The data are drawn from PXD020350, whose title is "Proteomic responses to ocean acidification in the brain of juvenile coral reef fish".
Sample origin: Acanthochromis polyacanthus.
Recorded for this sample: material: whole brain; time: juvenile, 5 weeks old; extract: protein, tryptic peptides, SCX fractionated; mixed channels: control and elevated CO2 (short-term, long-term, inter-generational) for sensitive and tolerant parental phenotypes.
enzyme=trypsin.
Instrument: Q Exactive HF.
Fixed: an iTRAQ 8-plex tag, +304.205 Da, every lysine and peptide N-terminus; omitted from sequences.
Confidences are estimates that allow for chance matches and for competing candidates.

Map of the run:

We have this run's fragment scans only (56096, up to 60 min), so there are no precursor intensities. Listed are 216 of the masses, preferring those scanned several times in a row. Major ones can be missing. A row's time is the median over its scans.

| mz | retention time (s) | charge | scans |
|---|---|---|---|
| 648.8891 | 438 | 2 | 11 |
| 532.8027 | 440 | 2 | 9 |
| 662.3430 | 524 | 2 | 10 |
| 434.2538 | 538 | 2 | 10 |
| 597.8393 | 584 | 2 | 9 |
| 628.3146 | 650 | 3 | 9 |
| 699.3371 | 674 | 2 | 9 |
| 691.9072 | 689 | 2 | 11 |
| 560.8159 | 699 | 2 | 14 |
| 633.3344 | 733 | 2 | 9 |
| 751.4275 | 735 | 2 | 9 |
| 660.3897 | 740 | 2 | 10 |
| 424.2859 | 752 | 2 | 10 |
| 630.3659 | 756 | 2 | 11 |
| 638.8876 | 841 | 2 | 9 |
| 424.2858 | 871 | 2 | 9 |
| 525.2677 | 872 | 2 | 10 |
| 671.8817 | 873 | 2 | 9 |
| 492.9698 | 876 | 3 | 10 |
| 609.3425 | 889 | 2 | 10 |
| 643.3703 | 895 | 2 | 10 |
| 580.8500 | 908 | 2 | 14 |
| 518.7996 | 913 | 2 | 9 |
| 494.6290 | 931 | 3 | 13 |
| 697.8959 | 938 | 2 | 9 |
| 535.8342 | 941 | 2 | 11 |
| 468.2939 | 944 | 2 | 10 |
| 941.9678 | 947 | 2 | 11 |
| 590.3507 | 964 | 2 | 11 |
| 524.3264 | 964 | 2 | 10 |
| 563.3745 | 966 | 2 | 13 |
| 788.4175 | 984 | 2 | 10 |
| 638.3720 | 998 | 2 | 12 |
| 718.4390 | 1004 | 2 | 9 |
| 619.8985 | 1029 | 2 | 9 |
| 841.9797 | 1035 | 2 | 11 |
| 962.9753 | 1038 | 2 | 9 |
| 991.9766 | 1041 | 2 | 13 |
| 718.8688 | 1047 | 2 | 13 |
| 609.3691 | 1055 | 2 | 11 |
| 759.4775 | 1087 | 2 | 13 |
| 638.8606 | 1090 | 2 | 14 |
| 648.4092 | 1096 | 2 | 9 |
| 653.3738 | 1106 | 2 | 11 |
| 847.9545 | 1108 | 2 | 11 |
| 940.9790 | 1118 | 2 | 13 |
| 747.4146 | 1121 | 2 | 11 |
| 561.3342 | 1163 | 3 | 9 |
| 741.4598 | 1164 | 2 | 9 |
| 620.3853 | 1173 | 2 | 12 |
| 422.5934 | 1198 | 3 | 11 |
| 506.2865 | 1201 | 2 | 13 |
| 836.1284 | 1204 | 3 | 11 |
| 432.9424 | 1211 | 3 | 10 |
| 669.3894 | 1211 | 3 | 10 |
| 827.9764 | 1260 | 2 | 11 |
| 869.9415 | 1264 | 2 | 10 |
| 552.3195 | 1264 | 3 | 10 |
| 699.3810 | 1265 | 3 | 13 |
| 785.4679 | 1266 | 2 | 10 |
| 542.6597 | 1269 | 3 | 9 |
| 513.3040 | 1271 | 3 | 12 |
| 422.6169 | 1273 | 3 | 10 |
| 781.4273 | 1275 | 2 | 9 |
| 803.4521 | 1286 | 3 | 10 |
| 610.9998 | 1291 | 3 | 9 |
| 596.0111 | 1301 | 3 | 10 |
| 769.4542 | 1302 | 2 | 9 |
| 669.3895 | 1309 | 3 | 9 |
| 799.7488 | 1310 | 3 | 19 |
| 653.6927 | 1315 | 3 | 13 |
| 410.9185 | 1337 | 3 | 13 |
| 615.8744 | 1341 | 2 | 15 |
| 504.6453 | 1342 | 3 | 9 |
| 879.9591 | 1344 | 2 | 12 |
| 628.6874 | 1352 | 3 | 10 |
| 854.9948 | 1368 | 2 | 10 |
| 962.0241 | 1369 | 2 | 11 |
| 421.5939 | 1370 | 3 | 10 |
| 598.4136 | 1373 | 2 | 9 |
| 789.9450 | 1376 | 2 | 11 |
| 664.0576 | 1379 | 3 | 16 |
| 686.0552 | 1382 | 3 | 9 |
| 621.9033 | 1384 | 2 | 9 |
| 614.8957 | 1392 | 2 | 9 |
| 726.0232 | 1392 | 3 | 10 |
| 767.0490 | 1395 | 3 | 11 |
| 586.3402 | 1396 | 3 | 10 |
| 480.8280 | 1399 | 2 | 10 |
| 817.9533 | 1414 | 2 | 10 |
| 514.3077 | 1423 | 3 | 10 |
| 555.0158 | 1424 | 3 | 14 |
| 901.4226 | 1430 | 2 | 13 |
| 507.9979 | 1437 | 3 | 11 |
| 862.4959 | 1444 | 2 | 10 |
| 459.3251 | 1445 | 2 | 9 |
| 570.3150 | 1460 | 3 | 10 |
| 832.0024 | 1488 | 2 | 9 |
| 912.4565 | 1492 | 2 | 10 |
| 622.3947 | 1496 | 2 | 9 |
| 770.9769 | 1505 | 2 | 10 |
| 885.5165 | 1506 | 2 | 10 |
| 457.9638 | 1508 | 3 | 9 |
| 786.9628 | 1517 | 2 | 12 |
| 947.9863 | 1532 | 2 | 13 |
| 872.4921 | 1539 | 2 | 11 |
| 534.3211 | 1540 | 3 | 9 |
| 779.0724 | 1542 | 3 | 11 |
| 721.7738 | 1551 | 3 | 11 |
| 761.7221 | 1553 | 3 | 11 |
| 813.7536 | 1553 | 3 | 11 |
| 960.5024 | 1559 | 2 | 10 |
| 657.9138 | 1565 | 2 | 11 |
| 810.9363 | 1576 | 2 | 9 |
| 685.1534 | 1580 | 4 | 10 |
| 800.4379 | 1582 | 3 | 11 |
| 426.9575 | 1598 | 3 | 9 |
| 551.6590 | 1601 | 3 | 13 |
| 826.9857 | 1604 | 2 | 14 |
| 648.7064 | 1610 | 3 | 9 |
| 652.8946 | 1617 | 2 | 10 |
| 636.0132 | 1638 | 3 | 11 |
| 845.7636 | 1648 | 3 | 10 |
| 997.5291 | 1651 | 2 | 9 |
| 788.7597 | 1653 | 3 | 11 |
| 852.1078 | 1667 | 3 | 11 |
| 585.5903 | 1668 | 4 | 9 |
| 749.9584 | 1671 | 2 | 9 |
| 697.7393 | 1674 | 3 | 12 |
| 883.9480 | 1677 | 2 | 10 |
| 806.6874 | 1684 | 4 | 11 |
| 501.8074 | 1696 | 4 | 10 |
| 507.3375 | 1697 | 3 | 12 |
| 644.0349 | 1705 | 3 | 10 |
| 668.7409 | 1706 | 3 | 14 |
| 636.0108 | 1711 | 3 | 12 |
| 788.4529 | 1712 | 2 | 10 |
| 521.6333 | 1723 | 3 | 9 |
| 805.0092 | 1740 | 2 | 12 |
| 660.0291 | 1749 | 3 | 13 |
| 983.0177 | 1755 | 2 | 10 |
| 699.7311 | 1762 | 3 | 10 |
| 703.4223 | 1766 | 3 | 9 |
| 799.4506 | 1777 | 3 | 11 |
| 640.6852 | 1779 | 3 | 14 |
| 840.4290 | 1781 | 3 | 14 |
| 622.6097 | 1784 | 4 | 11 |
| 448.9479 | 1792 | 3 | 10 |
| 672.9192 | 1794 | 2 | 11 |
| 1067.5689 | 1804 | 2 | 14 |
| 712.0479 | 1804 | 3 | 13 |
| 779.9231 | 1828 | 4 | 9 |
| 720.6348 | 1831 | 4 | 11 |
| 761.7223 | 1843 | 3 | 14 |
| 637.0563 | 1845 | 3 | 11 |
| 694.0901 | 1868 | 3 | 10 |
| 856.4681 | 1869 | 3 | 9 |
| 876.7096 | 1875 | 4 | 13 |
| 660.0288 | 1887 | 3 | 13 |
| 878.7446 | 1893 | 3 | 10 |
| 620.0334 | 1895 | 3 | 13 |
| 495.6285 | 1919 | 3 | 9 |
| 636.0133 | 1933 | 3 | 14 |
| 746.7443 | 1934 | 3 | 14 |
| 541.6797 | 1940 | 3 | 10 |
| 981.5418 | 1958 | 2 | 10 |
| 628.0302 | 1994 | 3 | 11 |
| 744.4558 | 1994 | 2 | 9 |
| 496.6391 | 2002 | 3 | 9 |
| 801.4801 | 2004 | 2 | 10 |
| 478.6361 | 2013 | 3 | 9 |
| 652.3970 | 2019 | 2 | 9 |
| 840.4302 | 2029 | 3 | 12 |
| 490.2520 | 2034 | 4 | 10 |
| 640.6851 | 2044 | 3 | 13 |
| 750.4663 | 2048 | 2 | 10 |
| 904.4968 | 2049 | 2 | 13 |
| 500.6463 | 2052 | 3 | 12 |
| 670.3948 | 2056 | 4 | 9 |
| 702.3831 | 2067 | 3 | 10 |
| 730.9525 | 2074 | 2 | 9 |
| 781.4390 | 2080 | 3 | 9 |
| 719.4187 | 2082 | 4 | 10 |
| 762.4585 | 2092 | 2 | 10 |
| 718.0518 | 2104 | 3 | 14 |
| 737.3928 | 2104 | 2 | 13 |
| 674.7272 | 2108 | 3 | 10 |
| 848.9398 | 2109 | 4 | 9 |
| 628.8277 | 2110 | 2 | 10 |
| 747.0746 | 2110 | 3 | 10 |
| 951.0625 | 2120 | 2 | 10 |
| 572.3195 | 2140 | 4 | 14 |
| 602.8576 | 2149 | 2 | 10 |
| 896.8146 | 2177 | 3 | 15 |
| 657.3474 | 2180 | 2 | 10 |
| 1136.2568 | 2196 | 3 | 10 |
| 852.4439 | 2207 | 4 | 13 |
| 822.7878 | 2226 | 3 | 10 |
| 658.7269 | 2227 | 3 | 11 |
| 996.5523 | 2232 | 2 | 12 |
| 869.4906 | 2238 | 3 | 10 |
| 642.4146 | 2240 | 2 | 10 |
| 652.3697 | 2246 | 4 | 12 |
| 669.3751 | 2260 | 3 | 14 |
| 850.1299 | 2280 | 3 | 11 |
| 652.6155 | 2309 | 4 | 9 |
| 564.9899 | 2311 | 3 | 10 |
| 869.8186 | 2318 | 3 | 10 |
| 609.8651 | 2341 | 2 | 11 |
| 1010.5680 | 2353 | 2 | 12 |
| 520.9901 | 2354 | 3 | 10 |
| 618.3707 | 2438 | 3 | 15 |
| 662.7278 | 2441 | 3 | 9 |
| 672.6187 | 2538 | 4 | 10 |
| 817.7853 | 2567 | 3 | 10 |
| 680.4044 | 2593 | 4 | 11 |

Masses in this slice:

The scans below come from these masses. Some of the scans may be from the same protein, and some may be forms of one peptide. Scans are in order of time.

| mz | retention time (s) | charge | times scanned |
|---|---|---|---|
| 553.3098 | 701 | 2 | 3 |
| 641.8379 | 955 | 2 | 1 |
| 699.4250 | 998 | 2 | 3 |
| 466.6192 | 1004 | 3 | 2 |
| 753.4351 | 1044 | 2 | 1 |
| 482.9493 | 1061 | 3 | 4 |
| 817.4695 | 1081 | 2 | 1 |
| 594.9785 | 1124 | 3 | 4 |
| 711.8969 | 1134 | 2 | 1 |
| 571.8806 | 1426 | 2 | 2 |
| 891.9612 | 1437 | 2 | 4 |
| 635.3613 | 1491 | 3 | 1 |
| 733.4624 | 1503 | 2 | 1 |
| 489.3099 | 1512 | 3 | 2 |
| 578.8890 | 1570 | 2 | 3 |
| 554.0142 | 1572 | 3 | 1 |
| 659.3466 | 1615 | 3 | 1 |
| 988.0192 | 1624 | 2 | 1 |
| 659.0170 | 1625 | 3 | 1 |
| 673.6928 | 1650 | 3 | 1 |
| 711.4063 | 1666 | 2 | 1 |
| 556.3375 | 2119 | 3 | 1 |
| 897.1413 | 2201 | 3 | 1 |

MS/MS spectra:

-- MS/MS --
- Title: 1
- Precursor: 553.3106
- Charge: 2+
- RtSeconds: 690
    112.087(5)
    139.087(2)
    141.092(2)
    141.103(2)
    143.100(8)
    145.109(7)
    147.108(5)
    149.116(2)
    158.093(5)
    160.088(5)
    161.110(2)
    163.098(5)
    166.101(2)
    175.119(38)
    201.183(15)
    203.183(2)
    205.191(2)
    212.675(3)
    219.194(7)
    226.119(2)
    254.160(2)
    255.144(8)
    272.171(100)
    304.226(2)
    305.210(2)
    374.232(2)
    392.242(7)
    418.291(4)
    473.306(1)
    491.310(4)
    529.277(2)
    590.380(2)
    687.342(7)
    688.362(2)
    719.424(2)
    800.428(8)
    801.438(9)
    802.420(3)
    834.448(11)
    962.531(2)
Fragment annotation: 175.119 = y(1)+ +R, 272.171 = y(2)+ +P, 392.242 = b(1)+ +S, 491.310 = b(2)+ +V, 590.380 = b(3)+ +V, 719.424 = b(4)+ +E, 834.448 = b(5)+ +D, 158.093 = y(1)-NH3+, 254.160 = y(2)-H2O+, 255.144 = y(2)-NH3+, 473.306 = b(2)-H2O+, 112.087 = imm(R-NH3), 305.210 = intact tag
Top hit: SVVEDPR
Reliability: 0.98
Other possibilities: n/a
From: Dihydrolipoyllysine-residue succinyltransferase component of 2-oxoglutarate dehydrogenase complex, mitochondrial (A0A3Q1G5N0)

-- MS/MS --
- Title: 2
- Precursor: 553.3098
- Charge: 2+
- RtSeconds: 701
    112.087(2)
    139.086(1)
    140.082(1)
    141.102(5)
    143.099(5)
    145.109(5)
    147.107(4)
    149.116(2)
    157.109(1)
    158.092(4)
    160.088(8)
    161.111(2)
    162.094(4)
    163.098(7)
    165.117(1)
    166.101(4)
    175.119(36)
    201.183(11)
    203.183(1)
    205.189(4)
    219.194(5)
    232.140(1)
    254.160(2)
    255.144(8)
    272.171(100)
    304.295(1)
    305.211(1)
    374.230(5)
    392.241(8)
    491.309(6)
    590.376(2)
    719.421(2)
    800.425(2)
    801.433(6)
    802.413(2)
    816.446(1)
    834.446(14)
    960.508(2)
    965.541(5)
The same precursor as scan 1 and at about the same time. The peaks in common include scan 1's b(1)+, b(2)+, b(3)+, b(4)+, b(5)+, y(1)+ and y(2)+.
Fragment annotation: 175.119 = y(1)+ +R, 272.171 = y(2)+ +P, 392.241 = b(1)+ +S, 491.309 = b(2)+ +V, 590.376 = b(3)+ +V, 719.421 = b(4)+ +E, 834.446 = b(5)+ +D, 157.109 = y(1)-H2O+, 158.092 = y(1)-NH3+, 254.160 = y(2)-H2O+, 255.144 = y(2)-NH3+, 816.446 = b(5)-H2O+, 112.087 = imm(R-NH3), 305.211 = intact tag
Top hit: SVVEDPR
Reliability: 0.98
Other possibilities: n/a
From: Dihydrolipoyllysine-residue succinyltransferase component of 2-oxoglutarate dehydrogenase complex, mitochondrial (A0A3Q1G5N0)

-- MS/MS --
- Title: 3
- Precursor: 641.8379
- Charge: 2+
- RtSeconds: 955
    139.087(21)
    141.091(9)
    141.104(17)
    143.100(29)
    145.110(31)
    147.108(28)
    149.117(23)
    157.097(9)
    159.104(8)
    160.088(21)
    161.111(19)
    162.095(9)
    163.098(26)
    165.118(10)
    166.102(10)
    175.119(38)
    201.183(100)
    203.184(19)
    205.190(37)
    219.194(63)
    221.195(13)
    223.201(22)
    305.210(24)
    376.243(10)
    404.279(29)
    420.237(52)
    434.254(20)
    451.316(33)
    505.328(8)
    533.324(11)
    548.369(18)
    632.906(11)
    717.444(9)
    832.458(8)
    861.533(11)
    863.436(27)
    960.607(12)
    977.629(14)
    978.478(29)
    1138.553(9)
Fragment annotation: 175.119 = y(1)+ +R, 863.436 = y(7)+, 420.237 = b(1)+ +D, 533.324 = b(2)+ +L, 505.328 = a(2)+
Top hit: DLNQGFER
Reliability: 0.99
Other possibilities: n/a
From: Low density lipoprotein receptor-related protein associated protein 1 (A0A3Q1FKU8)

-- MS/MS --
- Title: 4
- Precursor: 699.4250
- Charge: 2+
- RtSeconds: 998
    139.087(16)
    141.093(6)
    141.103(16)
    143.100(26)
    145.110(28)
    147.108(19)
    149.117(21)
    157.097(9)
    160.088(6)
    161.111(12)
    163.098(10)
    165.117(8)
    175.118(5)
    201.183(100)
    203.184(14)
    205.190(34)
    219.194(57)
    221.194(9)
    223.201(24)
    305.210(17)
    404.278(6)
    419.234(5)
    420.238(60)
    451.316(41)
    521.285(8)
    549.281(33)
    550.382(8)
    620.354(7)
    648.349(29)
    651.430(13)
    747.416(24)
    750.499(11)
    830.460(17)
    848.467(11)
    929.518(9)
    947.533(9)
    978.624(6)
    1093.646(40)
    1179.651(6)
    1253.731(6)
Fragment annotation: 451.316 = y(1)+ +K, 550.382 = y(2)+ +V, 651.430 = y(3)+ +T, 750.499 = y(4)+ +V, 420.238 = b(1)+ +D, 549.281 = b(2)+ +E, 648.349 = b(3)+ +V, 747.416 = b(4)+ +V, 848.467 = b(5)+ +T, 947.533 = b(6)+ +V, 830.460 = b(5)-H2O+, 929.518 = b(6)-H2O+, 521.285 = a(2)+, 620.354 = a(3)+, 305.210 = intact tag
Top hit: DEVVTVK
Reliability: 0.99
Other possibilities: n/a
From: Dihydrolipoyllysine-residue succinyltransferase component of 2-oxoglutarate dehydrogenase complex, mitochondrial (A0A3Q1G5N0)

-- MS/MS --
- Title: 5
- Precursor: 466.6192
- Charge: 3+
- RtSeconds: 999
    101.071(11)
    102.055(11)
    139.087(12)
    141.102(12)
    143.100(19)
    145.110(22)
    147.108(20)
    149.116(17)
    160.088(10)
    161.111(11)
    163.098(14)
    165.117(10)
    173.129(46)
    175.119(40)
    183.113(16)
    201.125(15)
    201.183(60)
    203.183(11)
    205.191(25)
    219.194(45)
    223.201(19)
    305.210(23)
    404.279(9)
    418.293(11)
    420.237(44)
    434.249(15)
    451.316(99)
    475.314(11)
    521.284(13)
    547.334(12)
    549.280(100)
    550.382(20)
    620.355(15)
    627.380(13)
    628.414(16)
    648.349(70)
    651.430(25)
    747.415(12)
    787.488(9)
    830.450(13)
Same neutral mass as scan 4, in a different charge state and at about the same time. The peaks in common include that scan's b(1)+, b(2)+, b(3)+, b(4)+, y(1)+, y(2)+ and y(3)+.
Fragment annotation: 451.316 = y(1)+ +K, 550.382 = y(2)+ +V, 651.430 = y(3)+ +T, 420.237 = b(1)+ +D, 549.280 = b(2)+ +E, 648.349 = b(3)+ +V, 747.415 = b(4)+ +V, 830.450 = b(5)-H2O+, 521.284 = a(2)+, 620.355 = a(3)+, 102.055 = imm(E), 305.210 = intact tag
Top hit: DEVVTVK
Reliability: 0.99
Other possibilities: n/a
From: Dihydrolipoyllysine-residue succinyltransferase component of 2-oxoglutarate dehydrogenase complex, mitochondrial (A0A3Q1G5N0)

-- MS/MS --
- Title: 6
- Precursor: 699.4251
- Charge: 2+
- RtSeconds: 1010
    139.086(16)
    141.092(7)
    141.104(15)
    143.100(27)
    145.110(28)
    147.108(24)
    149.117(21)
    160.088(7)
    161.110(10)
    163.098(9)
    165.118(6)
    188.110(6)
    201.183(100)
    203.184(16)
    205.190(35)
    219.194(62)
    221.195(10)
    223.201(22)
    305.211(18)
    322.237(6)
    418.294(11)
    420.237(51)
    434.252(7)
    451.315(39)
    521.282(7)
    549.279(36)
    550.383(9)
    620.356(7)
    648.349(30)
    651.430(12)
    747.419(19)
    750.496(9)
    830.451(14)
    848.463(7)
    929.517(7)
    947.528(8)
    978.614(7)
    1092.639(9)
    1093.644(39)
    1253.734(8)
Same neutral mass as scan 5, in a different charge state and at about the same time. The peaks in common include scan 5's b(1)+, b(2)+, b(3)+, b(4)+, y(1)+, y(2)+ and y(3)+.
Fragment annotation: 451.315 = y(1)+ +K, 550.383 = y(2)+ +V, 651.430 = y(3)+ +T, 750.496 = y(4)+ +V, 978.614 = y(6)+ +EV, 420.237 = b(1)+ +D, 549.279 = b(2)+ +E, 648.349 = b(3)+ +V, 747.419 = b(4)+ +V, 848.463 = b(5)+ +T, 947.528 = b(6)+ +V, 830.451 = b(5)-H2O+, 929.517 = b(6)-H2O+, 521.282 = a(2)+, 620.356 = a(3)+, 305.211 = intact tag
Top hit: DEVVTVK
Reliability: 0.99
Other possibilities: n/a
From: Dihydrolipoyllysine-residue succinyltransferase component of 2-oxoglutarate dehydrogenase complex, mitochondrial (A0A3Q1G5N0)

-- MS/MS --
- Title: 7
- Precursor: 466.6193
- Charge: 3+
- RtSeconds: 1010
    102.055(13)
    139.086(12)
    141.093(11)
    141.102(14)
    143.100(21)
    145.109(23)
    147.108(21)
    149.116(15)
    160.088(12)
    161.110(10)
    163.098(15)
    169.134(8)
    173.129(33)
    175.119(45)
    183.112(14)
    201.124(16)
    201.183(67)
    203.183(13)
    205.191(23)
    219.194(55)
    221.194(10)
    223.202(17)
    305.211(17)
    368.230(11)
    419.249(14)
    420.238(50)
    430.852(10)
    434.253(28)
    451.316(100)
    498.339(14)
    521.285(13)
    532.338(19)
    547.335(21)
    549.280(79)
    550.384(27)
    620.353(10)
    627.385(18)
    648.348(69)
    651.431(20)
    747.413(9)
The same precursor as scan 5 and at about the same time. Shared peaks include scan 5's b(1)+, b(2)+, b(3)+, b(4)+, y(1)+, y(2)+ and y(3)+.
Fragment annotation: 451.316 = y(1)+ +K, 550.384 = y(2)+ +V, 651.431 = y(3)+ +T, 420.238 = b(1)+ +D, 549.280 = b(2)+ +E, 648.348 = b(3)+ +V, 747.413 = b(4)+ +V, 521.285 = a(2)+, 620.353 = a(3)+, 102.055 = imm(E), 305.211 = intact tag
Top hit: DEVVTVK
Reliability: 0.99
Other possibilities: n/a
From: Dihydrolipoyllysine-residue succinyltransferase component of 2-oxoglutarate dehydrogenase complex, mitochondrial (A0A3Q1G5N0)

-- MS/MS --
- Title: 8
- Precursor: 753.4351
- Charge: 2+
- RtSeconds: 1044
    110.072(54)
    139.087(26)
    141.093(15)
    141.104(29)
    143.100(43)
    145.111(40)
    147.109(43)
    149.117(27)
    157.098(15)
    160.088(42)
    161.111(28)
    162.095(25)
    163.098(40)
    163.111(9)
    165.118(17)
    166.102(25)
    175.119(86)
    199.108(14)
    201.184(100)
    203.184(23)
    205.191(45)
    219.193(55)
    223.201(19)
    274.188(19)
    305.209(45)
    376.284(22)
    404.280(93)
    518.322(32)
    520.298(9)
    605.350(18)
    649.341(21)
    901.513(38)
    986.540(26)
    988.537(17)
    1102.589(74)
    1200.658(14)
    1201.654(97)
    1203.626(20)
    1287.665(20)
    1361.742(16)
Fragment annotation: 175.119 = y(1)+ +R, 901.513 = y(8)+, 988.537 = y(9)+ +S, 1102.589 = y(10)+ +N, 404.280 = b(1)+ +V, 518.322 = b(2)+ +N, 605.350 = b(3)+ +S, 1200.658 = b(9)-H2O+, 1201.654 = b(9)-NH3+, 376.284 = a(1)+
Top hit: VNSPTVNTTLR
Reliability: 0.90
Other possibilities: n/a
From: Kinesin light chain (A0A3Q1EZ16)

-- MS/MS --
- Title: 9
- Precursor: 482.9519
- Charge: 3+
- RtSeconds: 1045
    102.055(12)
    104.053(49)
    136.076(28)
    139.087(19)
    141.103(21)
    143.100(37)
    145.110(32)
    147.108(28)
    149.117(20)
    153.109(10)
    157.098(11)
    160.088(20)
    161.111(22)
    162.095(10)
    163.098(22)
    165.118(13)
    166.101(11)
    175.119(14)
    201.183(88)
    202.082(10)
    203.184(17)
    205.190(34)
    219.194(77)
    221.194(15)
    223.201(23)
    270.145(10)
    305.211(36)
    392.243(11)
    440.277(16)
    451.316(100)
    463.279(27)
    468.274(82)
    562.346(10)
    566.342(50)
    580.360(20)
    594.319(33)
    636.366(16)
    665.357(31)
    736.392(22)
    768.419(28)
Fragment annotation: 451.316 = y(1)+ +K, 580.360 = y(2)+ +E, 468.274 = b(1)+ +Y, 562.346 = y(2)-H2O+, 665.357 = b(3)-H2O+, 440.277 = a(1)+, 102.055 = imm(E), 136.076 = imm(Y), 305.211 = intact tag
Top hit: YNTLAEK
Reliability: 0.45
Other possibilities: YVSNIDK (prob. 0.30); anything else (prob. 0.25)
More than one peptide fits the precursor and some of the fragments.
From: Low density lipoprotein receptor-related protein associated protein 1 (A0A3Q1FKU8), if the peptide is right

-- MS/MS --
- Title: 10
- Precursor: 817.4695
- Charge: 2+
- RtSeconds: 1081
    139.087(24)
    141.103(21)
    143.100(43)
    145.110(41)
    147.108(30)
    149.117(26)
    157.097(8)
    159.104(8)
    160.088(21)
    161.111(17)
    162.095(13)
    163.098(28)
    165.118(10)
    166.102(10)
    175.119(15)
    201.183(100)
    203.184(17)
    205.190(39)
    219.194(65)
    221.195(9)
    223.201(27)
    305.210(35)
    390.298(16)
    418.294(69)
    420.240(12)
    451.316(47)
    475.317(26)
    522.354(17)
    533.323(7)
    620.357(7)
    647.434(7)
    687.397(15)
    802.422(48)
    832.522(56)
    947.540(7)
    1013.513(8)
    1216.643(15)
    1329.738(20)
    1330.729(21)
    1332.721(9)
Fragment annotation: 451.316 = y(1)+ +K, 522.354 = y(2)+ +A, 832.522 = y(5)+ +PNV, 947.540 = y(6)+ +D, 1216.643 = y(9)+ +GPD, 418.294 = b(1)+ +L, 475.317 = b(2)+ +G, 687.397 = b(4)+ +PD, 802.422 = b(5)+ +D, 1013.513 = b(7)+ +PN, 390.298 = a(1)+, 305.210 = intact tag
Top hit: LGPDDPNVAK
Reliability: 0.99
Other possibilities: n/a
From: Kinesin light chain (A0A3Q1EZ16)

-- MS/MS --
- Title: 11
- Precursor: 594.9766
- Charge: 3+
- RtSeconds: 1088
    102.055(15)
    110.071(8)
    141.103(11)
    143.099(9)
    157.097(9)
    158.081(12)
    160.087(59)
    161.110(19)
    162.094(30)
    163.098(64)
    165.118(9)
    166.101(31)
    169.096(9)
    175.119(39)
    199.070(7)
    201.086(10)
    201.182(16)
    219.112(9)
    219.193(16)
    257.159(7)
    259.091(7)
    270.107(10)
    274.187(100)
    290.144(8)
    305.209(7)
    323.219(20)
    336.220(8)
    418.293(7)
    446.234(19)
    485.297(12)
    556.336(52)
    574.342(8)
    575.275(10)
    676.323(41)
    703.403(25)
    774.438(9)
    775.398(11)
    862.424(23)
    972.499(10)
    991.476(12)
Fragment annotation: 175.119 = y(1)+ +R, 274.187 = y(2)+ +V, 446.234 = y(4)+ +GD, 575.275 = y(5)+ +E, 676.323 = y(6)+ +T, 775.398 = y(7)+ +V, 862.424 = y(8)+ +S, 991.476 = y(9)+ +E, 574.342 = b(3)+ +TPA, 257.159 = y(2)-NH3+, 485.297 = b(2)-H2O+, 556.336 = b(3)-H2O+, 703.403 = b(4)-H2O+, 774.438 = b(5)-H2O+, 141.103 = int(PA-CO), 169.096 = int(PA), 201.086 = int(AE), 219.112 = int(AF), 102.055 = imm(E), 305.209 = intact tag
Top hit: TPAFAESVTEGDVR
Reliability: 0.99
Other possibilities: n/a
From: Dihydrolipoyllysine-residue succinyltransferase component of 2-oxoglutarate dehydrogenase complex, mitochondrial (A0A3Q1G5N0)

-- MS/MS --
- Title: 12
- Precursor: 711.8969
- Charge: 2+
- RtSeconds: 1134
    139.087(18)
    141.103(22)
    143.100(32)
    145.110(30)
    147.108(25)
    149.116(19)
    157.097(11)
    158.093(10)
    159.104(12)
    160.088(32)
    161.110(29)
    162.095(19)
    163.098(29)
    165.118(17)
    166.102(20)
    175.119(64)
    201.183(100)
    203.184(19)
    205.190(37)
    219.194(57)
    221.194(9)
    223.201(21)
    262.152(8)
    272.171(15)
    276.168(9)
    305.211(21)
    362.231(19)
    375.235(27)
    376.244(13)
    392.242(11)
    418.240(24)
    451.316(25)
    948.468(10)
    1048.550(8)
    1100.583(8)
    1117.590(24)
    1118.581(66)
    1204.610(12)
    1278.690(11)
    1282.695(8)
Fragment annotation: 175.119 = y(1)+ +R, 262.152 = y(2)+ +S, 375.235 = y(3)+ +L, 948.468 = y(9)+, 362.231 = b(1)+ +G, 1048.550 = b(8)+, 158.093 = y(1)-NH3+, 305.211 = intact tag
Top hit: GLSASNVDLSR
Reliability: 0.99
Other possibilities: n/a
From: a variant or close relative of Kinesin light chain (A0A3Q1EZ16)

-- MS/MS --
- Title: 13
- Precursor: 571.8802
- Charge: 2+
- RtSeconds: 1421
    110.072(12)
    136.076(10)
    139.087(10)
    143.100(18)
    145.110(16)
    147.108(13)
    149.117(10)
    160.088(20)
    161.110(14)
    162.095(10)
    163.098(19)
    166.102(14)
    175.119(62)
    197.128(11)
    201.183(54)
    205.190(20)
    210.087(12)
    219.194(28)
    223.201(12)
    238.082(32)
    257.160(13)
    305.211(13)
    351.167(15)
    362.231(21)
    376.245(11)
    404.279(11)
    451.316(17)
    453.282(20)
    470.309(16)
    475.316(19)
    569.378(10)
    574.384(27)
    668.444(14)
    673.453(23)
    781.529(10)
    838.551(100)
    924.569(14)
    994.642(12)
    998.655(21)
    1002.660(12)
Fragment annotation: 175.119 = y(1)+ +R, 470.309 = y(4)+ +PVV, 569.378 = y(5)+ +V, 668.444 = y(6)+ +V, 781.529 = y(7)+ +L, 362.231 = b(1)+ +G, 475.316 = b(2)+ +L, 574.384 = b(3)+ +V, 673.453 = b(4)+ +V, 257.160 = y(2)-NH3+, 453.282 = y(4)-NH3+, 305.211 = intact tag
Top hit: GLVVPVVR
Reliability: 0.99
Other possibilities: n/a
From: a variant or close relative of Dihydrolipoyllysine-residue succinyltransferase component of 2-oxoglutarate dehydrogenase complex, mitochondrial (A0A3Q1G5N0)

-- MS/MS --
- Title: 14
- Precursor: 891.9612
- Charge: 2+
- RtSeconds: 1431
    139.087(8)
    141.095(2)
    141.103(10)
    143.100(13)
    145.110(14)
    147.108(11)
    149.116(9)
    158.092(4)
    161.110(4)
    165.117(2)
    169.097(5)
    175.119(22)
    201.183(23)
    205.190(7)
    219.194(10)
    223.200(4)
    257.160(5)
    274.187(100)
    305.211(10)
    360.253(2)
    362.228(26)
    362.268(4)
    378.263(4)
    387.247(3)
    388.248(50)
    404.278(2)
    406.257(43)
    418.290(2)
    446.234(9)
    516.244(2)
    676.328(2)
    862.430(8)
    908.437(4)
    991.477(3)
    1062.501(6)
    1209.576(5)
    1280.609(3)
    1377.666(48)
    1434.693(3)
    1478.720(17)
The same neutral mass as scan 11, in a different charge state, but 6 min later. Shared peaks include scan 11's y(1)+, y(2)+, y(4)+, y(6)+, y(8)+ and y(9)+.
Fragment annotation: 175.119 = y(1)+ +R, 274.187 = y(2)+ +V, 446.234 = y(4)+ +GD, 676.328 = y(6)+ +TE, 862.430 = y(8)+ +SV, 991.477 = y(9)+ +E, 1062.501 = y(10)+ +A, 1209.576 = y(11)+ +F, 1280.609 = y(12)+ +A, 1377.666 = y(13)+ +P, 406.257 = b(1)+ +T, 158.092 = y(1)-NH3+, 257.160 = y(2)-NH3+, 378.263 = a(1)+, 141.103 = int(PA-CO), 169.097 = int(PA), 516.244 = int(PAFAE), 305.211 = intact tag
Top hit: TPAFAESVTEGDVR
Reliability: 0.99
Other possibilities: n/a
From: Dihydrolipoyllysine-residue succinyltransferase component of 2-oxoglutarate dehydrogenase complex, mitochondrial (A0A3Q1G5N0)

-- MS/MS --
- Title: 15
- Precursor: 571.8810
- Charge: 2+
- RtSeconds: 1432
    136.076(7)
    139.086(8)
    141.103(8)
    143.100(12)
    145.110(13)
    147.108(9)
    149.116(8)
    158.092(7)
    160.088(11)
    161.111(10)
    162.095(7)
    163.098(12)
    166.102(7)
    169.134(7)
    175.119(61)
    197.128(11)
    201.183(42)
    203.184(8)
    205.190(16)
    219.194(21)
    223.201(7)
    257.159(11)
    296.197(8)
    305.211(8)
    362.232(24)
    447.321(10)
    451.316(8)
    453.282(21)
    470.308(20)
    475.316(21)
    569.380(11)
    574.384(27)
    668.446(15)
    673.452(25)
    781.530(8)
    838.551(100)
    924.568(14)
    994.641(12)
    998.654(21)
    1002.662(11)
The same precursor as scan 13 and at about the same time. The peaks in common include scan 13's b(2)+, b(3)+, b(4)+, y(1)+, y(4)+, y(5)+, y(6)+ and y(7)+.
Fragment annotation: 175.119 = y(1)+ +R, 470.308 = y(4)+ +PVV, 569.380 = y(5)+ +V, 668.446 = y(6)+ +V, 781.530 = y(7)+ +L, 362.232 = b(1)+ +G, 475.316 = b(2)+ +L, 574.384 = b(3)+ +V, 673.452 = b(4)+ +V, 158.092 = y(1)-NH3+, 257.159 = y(2)-NH3+, 453.282 = y(4)-NH3+, 447.321 = a(2)+, 296.197 = int(VVP), 305.211 = intact tag
Top hit: GLVVPVVR
Reliability: 0.99
Other possibilities: n/a
From: a variant or close relative of Dihydrolipoyllysine-residue succinyltransferase component of 2-oxoglutarate dehydrogenase complex, mitochondrial (A0A3Q1G5N0)

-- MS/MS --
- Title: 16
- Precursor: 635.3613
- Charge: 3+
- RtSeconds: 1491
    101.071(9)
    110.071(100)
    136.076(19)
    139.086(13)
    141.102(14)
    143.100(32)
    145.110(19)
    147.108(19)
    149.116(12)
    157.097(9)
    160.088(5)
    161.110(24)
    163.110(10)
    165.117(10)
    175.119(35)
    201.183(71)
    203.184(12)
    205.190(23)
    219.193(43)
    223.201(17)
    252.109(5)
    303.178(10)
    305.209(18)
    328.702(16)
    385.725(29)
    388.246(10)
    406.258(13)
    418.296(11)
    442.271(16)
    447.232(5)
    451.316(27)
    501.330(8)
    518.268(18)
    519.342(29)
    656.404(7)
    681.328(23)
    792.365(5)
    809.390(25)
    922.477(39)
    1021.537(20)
Fragment annotation: 175.119 = y(1)+ +R, 447.232 = y(4)+ +SQG, 518.268 = y(5)+ +A, 681.328 = y(6)+ +Y, 809.390 = y(7)+ +Q, 922.477 = y(8)+ +I, 1021.537 = y(9)+ +V, 406.258 = b(1)+ +T, 519.342 = b(2)+ +L, 656.404 = b(3)+ +H, 328.702 = b(3)++, 385.725 = b(4)++ +N, 442.271 = b(5)++ +L, 792.365 = y(7)-NH3+, 501.330 = b(2)-H2O+, 252.109 = int(HN), 101.071 = imm(Q), 110.071 = imm(H), 136.076 = imm(Y)
Top hit: TLHNLVIQYASQGR
Reliability: 0.99
Other possibilities: n/a
From: Kinesin light chain (A0A3Q1EZ16)

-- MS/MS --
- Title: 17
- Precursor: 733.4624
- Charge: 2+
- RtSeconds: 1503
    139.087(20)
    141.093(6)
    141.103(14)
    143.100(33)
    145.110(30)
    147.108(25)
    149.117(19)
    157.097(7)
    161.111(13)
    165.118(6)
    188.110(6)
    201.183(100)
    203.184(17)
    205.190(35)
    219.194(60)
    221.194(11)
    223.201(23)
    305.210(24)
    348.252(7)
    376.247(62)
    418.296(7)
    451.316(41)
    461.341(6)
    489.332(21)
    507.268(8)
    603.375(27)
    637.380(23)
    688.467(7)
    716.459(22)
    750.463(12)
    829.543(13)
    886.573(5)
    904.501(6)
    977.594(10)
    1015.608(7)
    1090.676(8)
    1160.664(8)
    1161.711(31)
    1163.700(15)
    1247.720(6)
Fragment annotation: 451.316 = y(1)+ +K, 637.380 = y(3)+ +GE, 750.463 = y(4)+ +L, 977.594 = y(6)+ +NL, 1090.676 = y(7)+ +I, 376.247 = b(1)+ +A, 489.332 = b(2)+ +I, 603.375 = b(3)+ +N, 716.459 = b(4)+ +L, 829.543 = b(5)+ +L, 886.573 = b(6)+ +G, 1015.608 = b(7)+ +E, 348.252 = a(1)+, 461.341 = a(2)+, 688.467 = a(4)+, 305.210 = intact tag
Top hit: AINLLGEK
Reliability: 0.99
Other possibilities: n/a
From: Dihydrolipoyllysine-residue succinyltransferase component of 2-oxoglutarate dehydrogenase complex, mitochondrial (A0A3Q1G5N0)

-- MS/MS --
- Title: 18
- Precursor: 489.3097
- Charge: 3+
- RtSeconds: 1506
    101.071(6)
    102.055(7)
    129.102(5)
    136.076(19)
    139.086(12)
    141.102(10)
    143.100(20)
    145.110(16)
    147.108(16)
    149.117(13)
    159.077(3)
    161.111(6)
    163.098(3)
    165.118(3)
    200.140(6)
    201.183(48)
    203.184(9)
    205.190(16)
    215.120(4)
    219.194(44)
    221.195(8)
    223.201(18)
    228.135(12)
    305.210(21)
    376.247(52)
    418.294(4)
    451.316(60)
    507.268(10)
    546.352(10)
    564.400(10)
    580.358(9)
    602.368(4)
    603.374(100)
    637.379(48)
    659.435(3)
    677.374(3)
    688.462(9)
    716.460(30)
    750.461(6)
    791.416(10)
The same neutral mass as scan 17, at another charge and at about the same time. Recurring here: that scan's b(1)+, b(3)+, b(4)+, y(1)+, y(3)+ and y(4)+.
Fragment annotation: 451.316 = y(1)+ +K, 580.358 = y(2)+ +E, 637.379 = y(3)+ +G, 750.461 = y(4)+ +L, 376.247 = b(1)+ +A, 603.374 = b(3)+ +IN, 716.460 = b(4)+ +L, 688.462 = a(4)+, 200.140 = int(IN-CO), 228.135 = int(IN), 102.055 = imm(E), 305.210 = intact tag
Top hit: AINLLGEK
Reliability: 0.99
Other possibilities: n/a
From: Dihydrolipoyllysine-residue succinyltransferase component of 2-oxoglutarate dehydrogenase complex, mitochondrial (A0A3Q1G5N0)

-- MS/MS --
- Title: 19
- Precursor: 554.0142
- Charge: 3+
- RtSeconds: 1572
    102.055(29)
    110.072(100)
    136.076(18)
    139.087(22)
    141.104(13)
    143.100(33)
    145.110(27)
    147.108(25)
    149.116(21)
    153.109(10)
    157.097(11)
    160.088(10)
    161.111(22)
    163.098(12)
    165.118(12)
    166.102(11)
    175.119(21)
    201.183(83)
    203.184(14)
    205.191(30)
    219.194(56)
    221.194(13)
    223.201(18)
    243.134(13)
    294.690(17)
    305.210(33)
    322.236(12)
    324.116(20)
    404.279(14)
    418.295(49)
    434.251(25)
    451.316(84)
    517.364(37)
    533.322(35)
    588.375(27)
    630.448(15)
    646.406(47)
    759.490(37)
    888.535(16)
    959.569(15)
Fragment annotation: 451.316 = y(1)+ +K, 588.375 = y(2)+ +H, 294.690 = y(2)++, 434.251 = b(1)+ +E, 533.322 = b(2)+ +V, 646.406 = b(3)+ +L, 759.490 = b(4)+ +I, 888.535 = b(5)+ +E, 959.569 = b(6)+ +A, 102.055 = imm(E), 110.072 = imm(H), 305.210 = intact tag
Top hit: EVLIEALHK
Reliability: 0.99
Other possibilities: n/a
From: von Willebrand factor A domain-containing protein 8 (A0A3Q1FF48)

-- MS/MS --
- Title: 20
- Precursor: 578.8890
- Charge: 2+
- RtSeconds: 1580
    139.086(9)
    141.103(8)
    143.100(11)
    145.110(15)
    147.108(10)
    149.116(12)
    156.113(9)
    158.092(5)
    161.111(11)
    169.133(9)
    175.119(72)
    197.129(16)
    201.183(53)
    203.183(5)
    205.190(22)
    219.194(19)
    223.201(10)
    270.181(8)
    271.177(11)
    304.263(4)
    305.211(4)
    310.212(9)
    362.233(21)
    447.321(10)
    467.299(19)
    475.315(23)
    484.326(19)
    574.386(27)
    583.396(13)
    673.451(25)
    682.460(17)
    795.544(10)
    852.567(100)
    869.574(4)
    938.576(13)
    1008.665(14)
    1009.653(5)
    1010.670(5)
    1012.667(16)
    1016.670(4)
Fragment annotation: 175.119 = y(1)+ +R, 484.326 = y(4)+ +PVI, 583.396 = y(5)+ +V, 682.460 = y(6)+ +V, 795.544 = y(7)+ +L, 362.233 = b(1)+ +G, 475.315 = b(2)+ +L, 574.386 = b(3)+ +V, 673.451 = b(4)+ +V, 869.574 = b(6)+ +PV, 158.092 = y(1)-NH3+, 271.177 = y(2)-NH3+, 467.299 = y(4)-NH3+, 447.321 = a(2)+, 169.133 = int(VP-CO), 197.129 = int(VP), 310.212 = int(PVI), 305.211 = intact tag
Top hit: GLVVPVIR
Reliability: 0.99
Other possibilities: n/a
From: Dihydrolipoyllysine-residue succinyltransferase component of 2-oxoglutarate dehydrogenase complex, mitochondrial (A0A3Q1G5N0)

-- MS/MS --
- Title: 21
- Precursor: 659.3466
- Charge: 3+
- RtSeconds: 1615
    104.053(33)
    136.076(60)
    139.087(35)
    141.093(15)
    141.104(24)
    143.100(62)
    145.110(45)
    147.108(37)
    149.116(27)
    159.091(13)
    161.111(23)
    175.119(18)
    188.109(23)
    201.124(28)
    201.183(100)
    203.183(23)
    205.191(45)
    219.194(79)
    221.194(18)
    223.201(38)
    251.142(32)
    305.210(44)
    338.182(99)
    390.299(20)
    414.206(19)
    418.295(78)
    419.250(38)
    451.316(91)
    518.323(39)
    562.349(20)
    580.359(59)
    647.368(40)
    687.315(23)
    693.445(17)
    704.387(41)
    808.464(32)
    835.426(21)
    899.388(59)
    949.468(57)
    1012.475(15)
Fragment annotation: 451.316 = y(1)+ +K, 580.359 = y(2)+ +E, 693.445 = y(3)+ +I, 808.464 = y(4)+ +D, 419.250 = b(1)+ +N, 518.323 = b(2)+ +V, 647.368 = b(3)+ +E, 704.387 = b(4)+ +G, 835.426 = b(5)+ +M, 949.468 = b(6)+ +N, 562.349 = y(2)-H2O+, 104.053 = imm(M), 305.210 = intact tag
Top hit: NVEGMNFADIEK as its M+1 isotope
Reliability: 0.75
Other possibilities: NVEGMN[+0.9840]FADIEK (prob. 0.15)
Deamidation and a 13C precursor both add about 1 Da.
From: Dihydrolipoyllysine-residue succinyltransferase component of 2-oxoglutarate dehydrogenase complex, mitochondrial (A0A3Q1G5N0)

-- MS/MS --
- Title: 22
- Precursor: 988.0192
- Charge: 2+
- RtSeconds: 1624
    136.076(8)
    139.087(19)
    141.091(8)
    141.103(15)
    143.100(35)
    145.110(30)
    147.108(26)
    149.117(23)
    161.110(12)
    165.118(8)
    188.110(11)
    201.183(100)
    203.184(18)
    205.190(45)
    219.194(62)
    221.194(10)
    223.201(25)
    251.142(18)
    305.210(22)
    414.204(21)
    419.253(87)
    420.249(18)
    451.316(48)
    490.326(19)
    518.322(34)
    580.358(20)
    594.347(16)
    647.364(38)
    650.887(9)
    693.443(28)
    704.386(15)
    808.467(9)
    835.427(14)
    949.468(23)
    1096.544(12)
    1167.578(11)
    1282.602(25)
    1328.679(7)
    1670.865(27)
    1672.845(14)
Fragment annotation: 451.316 = y(1)+ +K, 580.358 = y(2)+ +E, 693.443 = y(3)+ +I, 808.467 = y(4)+ +D, 1328.679 = y(9)+, 419.253 = b(1)+ +N, 518.322 = b(2)+ +V, 647.364 = b(3)+ +E, 704.386 = b(4)+ +G, 835.427 = b(5)+ +M, 949.468 = b(6)+ +N, 1096.544 = b(7)+ +F, 1167.578 = b(8)+ +A, 1282.602 = b(9)+ +D, 490.326 = a(2)+, 305.210 = intact tag
Top hit: NVEGMNFADIEK
Reliability: 0.99
Other possibilities: n/a
From: Dihydrolipoyllysine-residue succinyltransferase component of 2-oxoglutarate dehydrogenase complex, mitochondrial (A0A3Q1G5N0)

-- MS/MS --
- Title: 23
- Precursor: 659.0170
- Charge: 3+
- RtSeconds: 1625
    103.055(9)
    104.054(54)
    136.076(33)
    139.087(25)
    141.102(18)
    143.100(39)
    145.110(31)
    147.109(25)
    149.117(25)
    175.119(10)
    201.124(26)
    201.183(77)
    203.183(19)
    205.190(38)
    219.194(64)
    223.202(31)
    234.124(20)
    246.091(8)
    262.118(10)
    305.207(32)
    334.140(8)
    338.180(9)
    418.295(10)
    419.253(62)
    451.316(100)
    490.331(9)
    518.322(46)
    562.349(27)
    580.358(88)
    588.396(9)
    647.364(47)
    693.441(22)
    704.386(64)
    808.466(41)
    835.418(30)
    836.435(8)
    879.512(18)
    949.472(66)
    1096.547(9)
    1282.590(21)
The same neutral mass as scan 22, in a different charge state and at about the same time. Shared peaks include scan 22's b(5)+, b(6)+, b(7)+, b(9)+, y(1)+, y(2)+, y(3)+ and y(4)+.
Fragment annotation: 451.316 = y(1)+ +K, 580.358 = y(2)+ +E, 693.441 = y(3)+ +I, 808.466 = y(4)+ +D, 879.512 = y(5)+ +A, 419.253 = b(1)+ +N, 518.322 = b(2)+ +V, 647.364 = b(3)+ +E, 704.386 = b(4)+ +G, 835.418 = b(5)+ +M, 949.472 = b(6)+ +N, 1096.547 = b(7)+ +F, 1282.590 = b(9)+ +AD, 562.349 = y(2)-H2O+, 490.331 = a(2)+, 234.124 = int(NF-CO), 246.091 = int(MN), 262.118 = int(NF), 334.140 = int(FAD), 104.054 = imm(M)
Top hit: NVEGMNFADIEK
Reliability: 0.99
Other possibilities: n/a
From: Dihydrolipoyllysine-residue succinyltransferase component of 2-oxoglutarate dehydrogenase complex, mitochondrial (A0A3Q1G5N0)

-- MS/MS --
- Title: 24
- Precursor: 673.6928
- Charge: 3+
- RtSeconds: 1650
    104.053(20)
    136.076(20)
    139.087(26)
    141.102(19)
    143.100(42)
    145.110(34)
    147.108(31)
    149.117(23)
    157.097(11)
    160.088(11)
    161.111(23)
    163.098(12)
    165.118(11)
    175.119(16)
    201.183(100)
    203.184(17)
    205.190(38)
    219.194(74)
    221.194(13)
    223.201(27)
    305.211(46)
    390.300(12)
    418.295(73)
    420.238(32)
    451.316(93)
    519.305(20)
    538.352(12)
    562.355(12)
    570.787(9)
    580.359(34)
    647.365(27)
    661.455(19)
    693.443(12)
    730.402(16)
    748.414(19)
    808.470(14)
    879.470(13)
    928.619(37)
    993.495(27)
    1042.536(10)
Fragment annotation: 451.316 = y(1)+ +K, 580.359 = y(2)+ +E, 693.443 = y(3)+ +I, 808.470 = y(4)+ +D, 420.238 = b(1)+ +D, 519.305 = b(2)+ +V, 647.365 = b(3)+ +Q, 748.414 = b(4)+ +T, 993.495 = b(6)+ +MN, 562.355 = y(2)-H2O+, 730.402 = b(4)-H2O+, 104.053 = imm(M), 305.211 = intact tag
Top hit: DVQTMNFADIEK
Reliability: 0.99
Other possibilities: n/a
From: a variant or close relative of Dihydrolipoyllysine-residue succinyltransferase component of 2-oxoglutarate dehydrogenase complex, mitochondrial (A0A3Q1G5N0)

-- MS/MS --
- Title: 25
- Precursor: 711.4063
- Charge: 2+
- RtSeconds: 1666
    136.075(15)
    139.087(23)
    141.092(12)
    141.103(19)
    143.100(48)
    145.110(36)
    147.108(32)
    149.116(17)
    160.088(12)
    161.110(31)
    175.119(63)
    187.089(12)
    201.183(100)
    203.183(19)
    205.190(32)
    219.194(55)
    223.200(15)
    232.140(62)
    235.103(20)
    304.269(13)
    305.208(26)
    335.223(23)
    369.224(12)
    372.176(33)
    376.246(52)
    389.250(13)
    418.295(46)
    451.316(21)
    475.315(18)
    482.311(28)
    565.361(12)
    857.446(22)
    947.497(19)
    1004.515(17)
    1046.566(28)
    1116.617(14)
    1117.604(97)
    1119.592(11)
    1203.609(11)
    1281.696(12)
Fragment annotation: 175.119 = y(1)+ +R, 389.250 = y(3)+ +TL, 947.497 = y(8)+, 1046.566 = y(9)+ +V, 376.246 = b(1)+ +A, 475.315 = b(2)+ +V
Top hit: AVMQGLETLR
Reliability: 0.90
Other possibilities: n/a
From: a variant or close relative of Kinesin light chain (A0A3Q1EZ16)

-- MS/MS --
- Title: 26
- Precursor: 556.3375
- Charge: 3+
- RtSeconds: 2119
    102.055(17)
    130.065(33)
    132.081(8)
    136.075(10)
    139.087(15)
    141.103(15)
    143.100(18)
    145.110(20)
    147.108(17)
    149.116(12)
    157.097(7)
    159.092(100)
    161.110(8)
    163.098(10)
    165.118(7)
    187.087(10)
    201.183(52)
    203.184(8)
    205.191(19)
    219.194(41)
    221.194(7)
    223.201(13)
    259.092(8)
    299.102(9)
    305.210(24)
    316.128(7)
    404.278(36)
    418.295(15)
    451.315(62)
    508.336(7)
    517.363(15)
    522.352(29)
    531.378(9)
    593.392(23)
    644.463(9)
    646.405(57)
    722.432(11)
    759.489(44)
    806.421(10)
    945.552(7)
Fragment annotation: 451.315 = y(1)+ +K, 522.352 = y(2)+ +A, 593.392 = y(3)+ +A, 722.432 = y(4)+ +E, 404.278 = b(1)+ +V, 517.363 = b(2)+ +I, 646.405 = b(3)+ +E, 759.489 = b(4)+ +L, 316.128 = int(WE), 102.055 = imm(E), 159.092 = imm(W), 305.210 = intact tag
Top hit: VIELWEAAK
Reliability: 0.99
Other possibilities: n/a
From: Low density lipoprotein receptor-related protein associated protein 1 (A0A3Q1FKU8)

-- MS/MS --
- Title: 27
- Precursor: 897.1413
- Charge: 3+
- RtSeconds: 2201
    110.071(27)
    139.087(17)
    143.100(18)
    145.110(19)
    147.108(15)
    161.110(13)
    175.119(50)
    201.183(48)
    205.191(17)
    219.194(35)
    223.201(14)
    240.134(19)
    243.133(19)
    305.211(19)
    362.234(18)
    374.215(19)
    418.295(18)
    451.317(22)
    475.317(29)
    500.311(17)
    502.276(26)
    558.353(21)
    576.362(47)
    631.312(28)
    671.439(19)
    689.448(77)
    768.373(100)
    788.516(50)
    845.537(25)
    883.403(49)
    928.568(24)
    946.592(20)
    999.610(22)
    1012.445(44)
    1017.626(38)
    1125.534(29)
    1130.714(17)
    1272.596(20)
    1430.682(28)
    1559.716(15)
Fragment annotation: none made
Top hit: no confident match

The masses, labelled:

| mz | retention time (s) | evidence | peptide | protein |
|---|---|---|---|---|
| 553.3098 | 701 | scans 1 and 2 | SVVEDPR | Dihydrolipoyllysine-residue succinyltransferase component of 2-oxoglutarate dehydrogenase complex, mitochondrial (A0A3Q1G5N0) |
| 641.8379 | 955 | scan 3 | DLNQGFER | Low density lipoprotein receptor-related protein associated protein 1 (A0A3Q1FKU8) |
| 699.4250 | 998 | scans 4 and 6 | DEVVTVK | Dihydrolipoyllysine-residue succinyltransferase component of 2-oxoglutarate dehydrogenase complex, mitochondrial (A0A3Q1G5N0) |
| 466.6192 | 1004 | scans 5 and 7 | DEVVTVK | Dihydrolipoyllysine-residue succinyltransferase component of 2-oxoglutarate dehydrogenase complex, mitochondrial (A0A3Q1G5N0) |
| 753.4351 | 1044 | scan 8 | VNSPTVNTTLR | Kinesin light chain (A0A3Q1EZ16) |
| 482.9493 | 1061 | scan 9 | YNTLAEK (only a guess) | Low density lipoprotein receptor-related protein associated protein 1 (A0A3Q1FKU8), if the peptide is right |
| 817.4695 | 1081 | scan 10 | LGPDDPNVAK | Kinesin light chain (A0A3Q1EZ16) |
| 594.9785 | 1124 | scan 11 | TPAFAESVTEGDVR | Dihydrolipoyllysine-residue succinyltransferase component of 2-oxoglutarate dehydrogenase complex, mitochondrial (A0A3Q1G5N0) |
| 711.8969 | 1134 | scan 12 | GLSASNVDLSR | a variant or close relative of Kinesin light chain (A0A3Q1EZ16) |
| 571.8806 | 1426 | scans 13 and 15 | GLVVPVVR | a variant or close relative of Dihydrolipoyllysine-residue succinyltransferase component of 2-oxoglutarate dehydrogenase complex, mitochondrial (A0A3Q1G5N0) |
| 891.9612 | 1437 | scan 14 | TPAFAESVTEGDVR | Dihydrolipoyllysine-residue succinyltransferase component of 2-oxoglutarate dehydrogenase complex, mitochondrial (A0A3Q1G5N0) |
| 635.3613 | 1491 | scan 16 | TLHNLVIQYASQGR | Kinesin light chain (A0A3Q1EZ16) |
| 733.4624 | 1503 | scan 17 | AINLLGEK | Dihydrolipoyllysine-residue succinyltransferase component of 2-oxoglutarate dehydrogenase complex, mitochondrial (A0A3Q1G5N0) |
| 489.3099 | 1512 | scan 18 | AINLLGEK | Dihydrolipoyllysine-residue succinyltransferase component of 2-oxoglutarate dehydrogenase complex, mitochondrial (A0A3Q1G5N0) |
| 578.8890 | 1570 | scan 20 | GLVVPVIR | Dihydrolipoyllysine-residue succinyltransferase component of 2-oxoglutarate dehydrogenase complex, mitochondrial (A0A3Q1G5N0) |
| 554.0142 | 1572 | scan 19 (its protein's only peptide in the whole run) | EVLIEALHK | von Willebrand factor A domain-containing protein 8 (A0A3Q1FF48) (rests on one peptide) |
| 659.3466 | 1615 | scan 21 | NVEGMNFADIEK as its M+1 isotope (uncertain) | Dihydrolipoyllysine-residue succinyltransferase component of 2-oxoglutarate dehydrogenase complex, mitochondrial (A0A3Q1G5N0) |
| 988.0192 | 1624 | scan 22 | NVEGMNFADIEK | Dihydrolipoyllysine-residue succinyltransferase component of 2-oxoglutarate dehydrogenase complex, mitochondrial (A0A3Q1G5N0) |
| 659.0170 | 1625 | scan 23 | NVEGMNFADIEK | Dihydrolipoyllysine-residue succinyltransferase component of 2-oxoglutarate dehydrogenase complex, mitochondrial (A0A3Q1G5N0) |
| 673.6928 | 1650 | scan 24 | DVQTMNFADIEK | a variant or close relative of Dihydrolipoyllysine-residue succinyltransferase component of 2-oxoglutarate dehydrogenase complex, mitochondrial (A0A3Q1G5N0) |
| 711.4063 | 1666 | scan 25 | AVMQGLETLR | a variant or close relative of Kinesin light chain (A0A3Q1EZ16) |
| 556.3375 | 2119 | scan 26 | VIELWEAAK | Low density lipoprotein receptor-related protein associated protein 1 (A0A3Q1FKU8) |
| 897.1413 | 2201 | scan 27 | unknown | - |

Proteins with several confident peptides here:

- Scans 1, 2, 4, 5, 6, 7, 11, 13, 14, 15, 17, 18, 20, 21, 22, 23 and 24: 8 peptides of Dihydrolipoyllysine-residue succinyltransferase component of 2-oxoglutarate dehydrogenase complex, mitochondrial (A0A3Q1G5N0) or of its close relatives.
- Scans 3 and 26: 2 peptides of Low density lipoprotein receptor-related protein associated protein 1 (A0A3Q1FKU8). These scans cover residues 218-225 and 245-253 of its 347 residues. Scan 9 may belong here too.
- Scans 8, 10, 12, 16 and 25: 5 peptides of Kinesin light chain (A0A3Q1EZ16) or of its close relatives.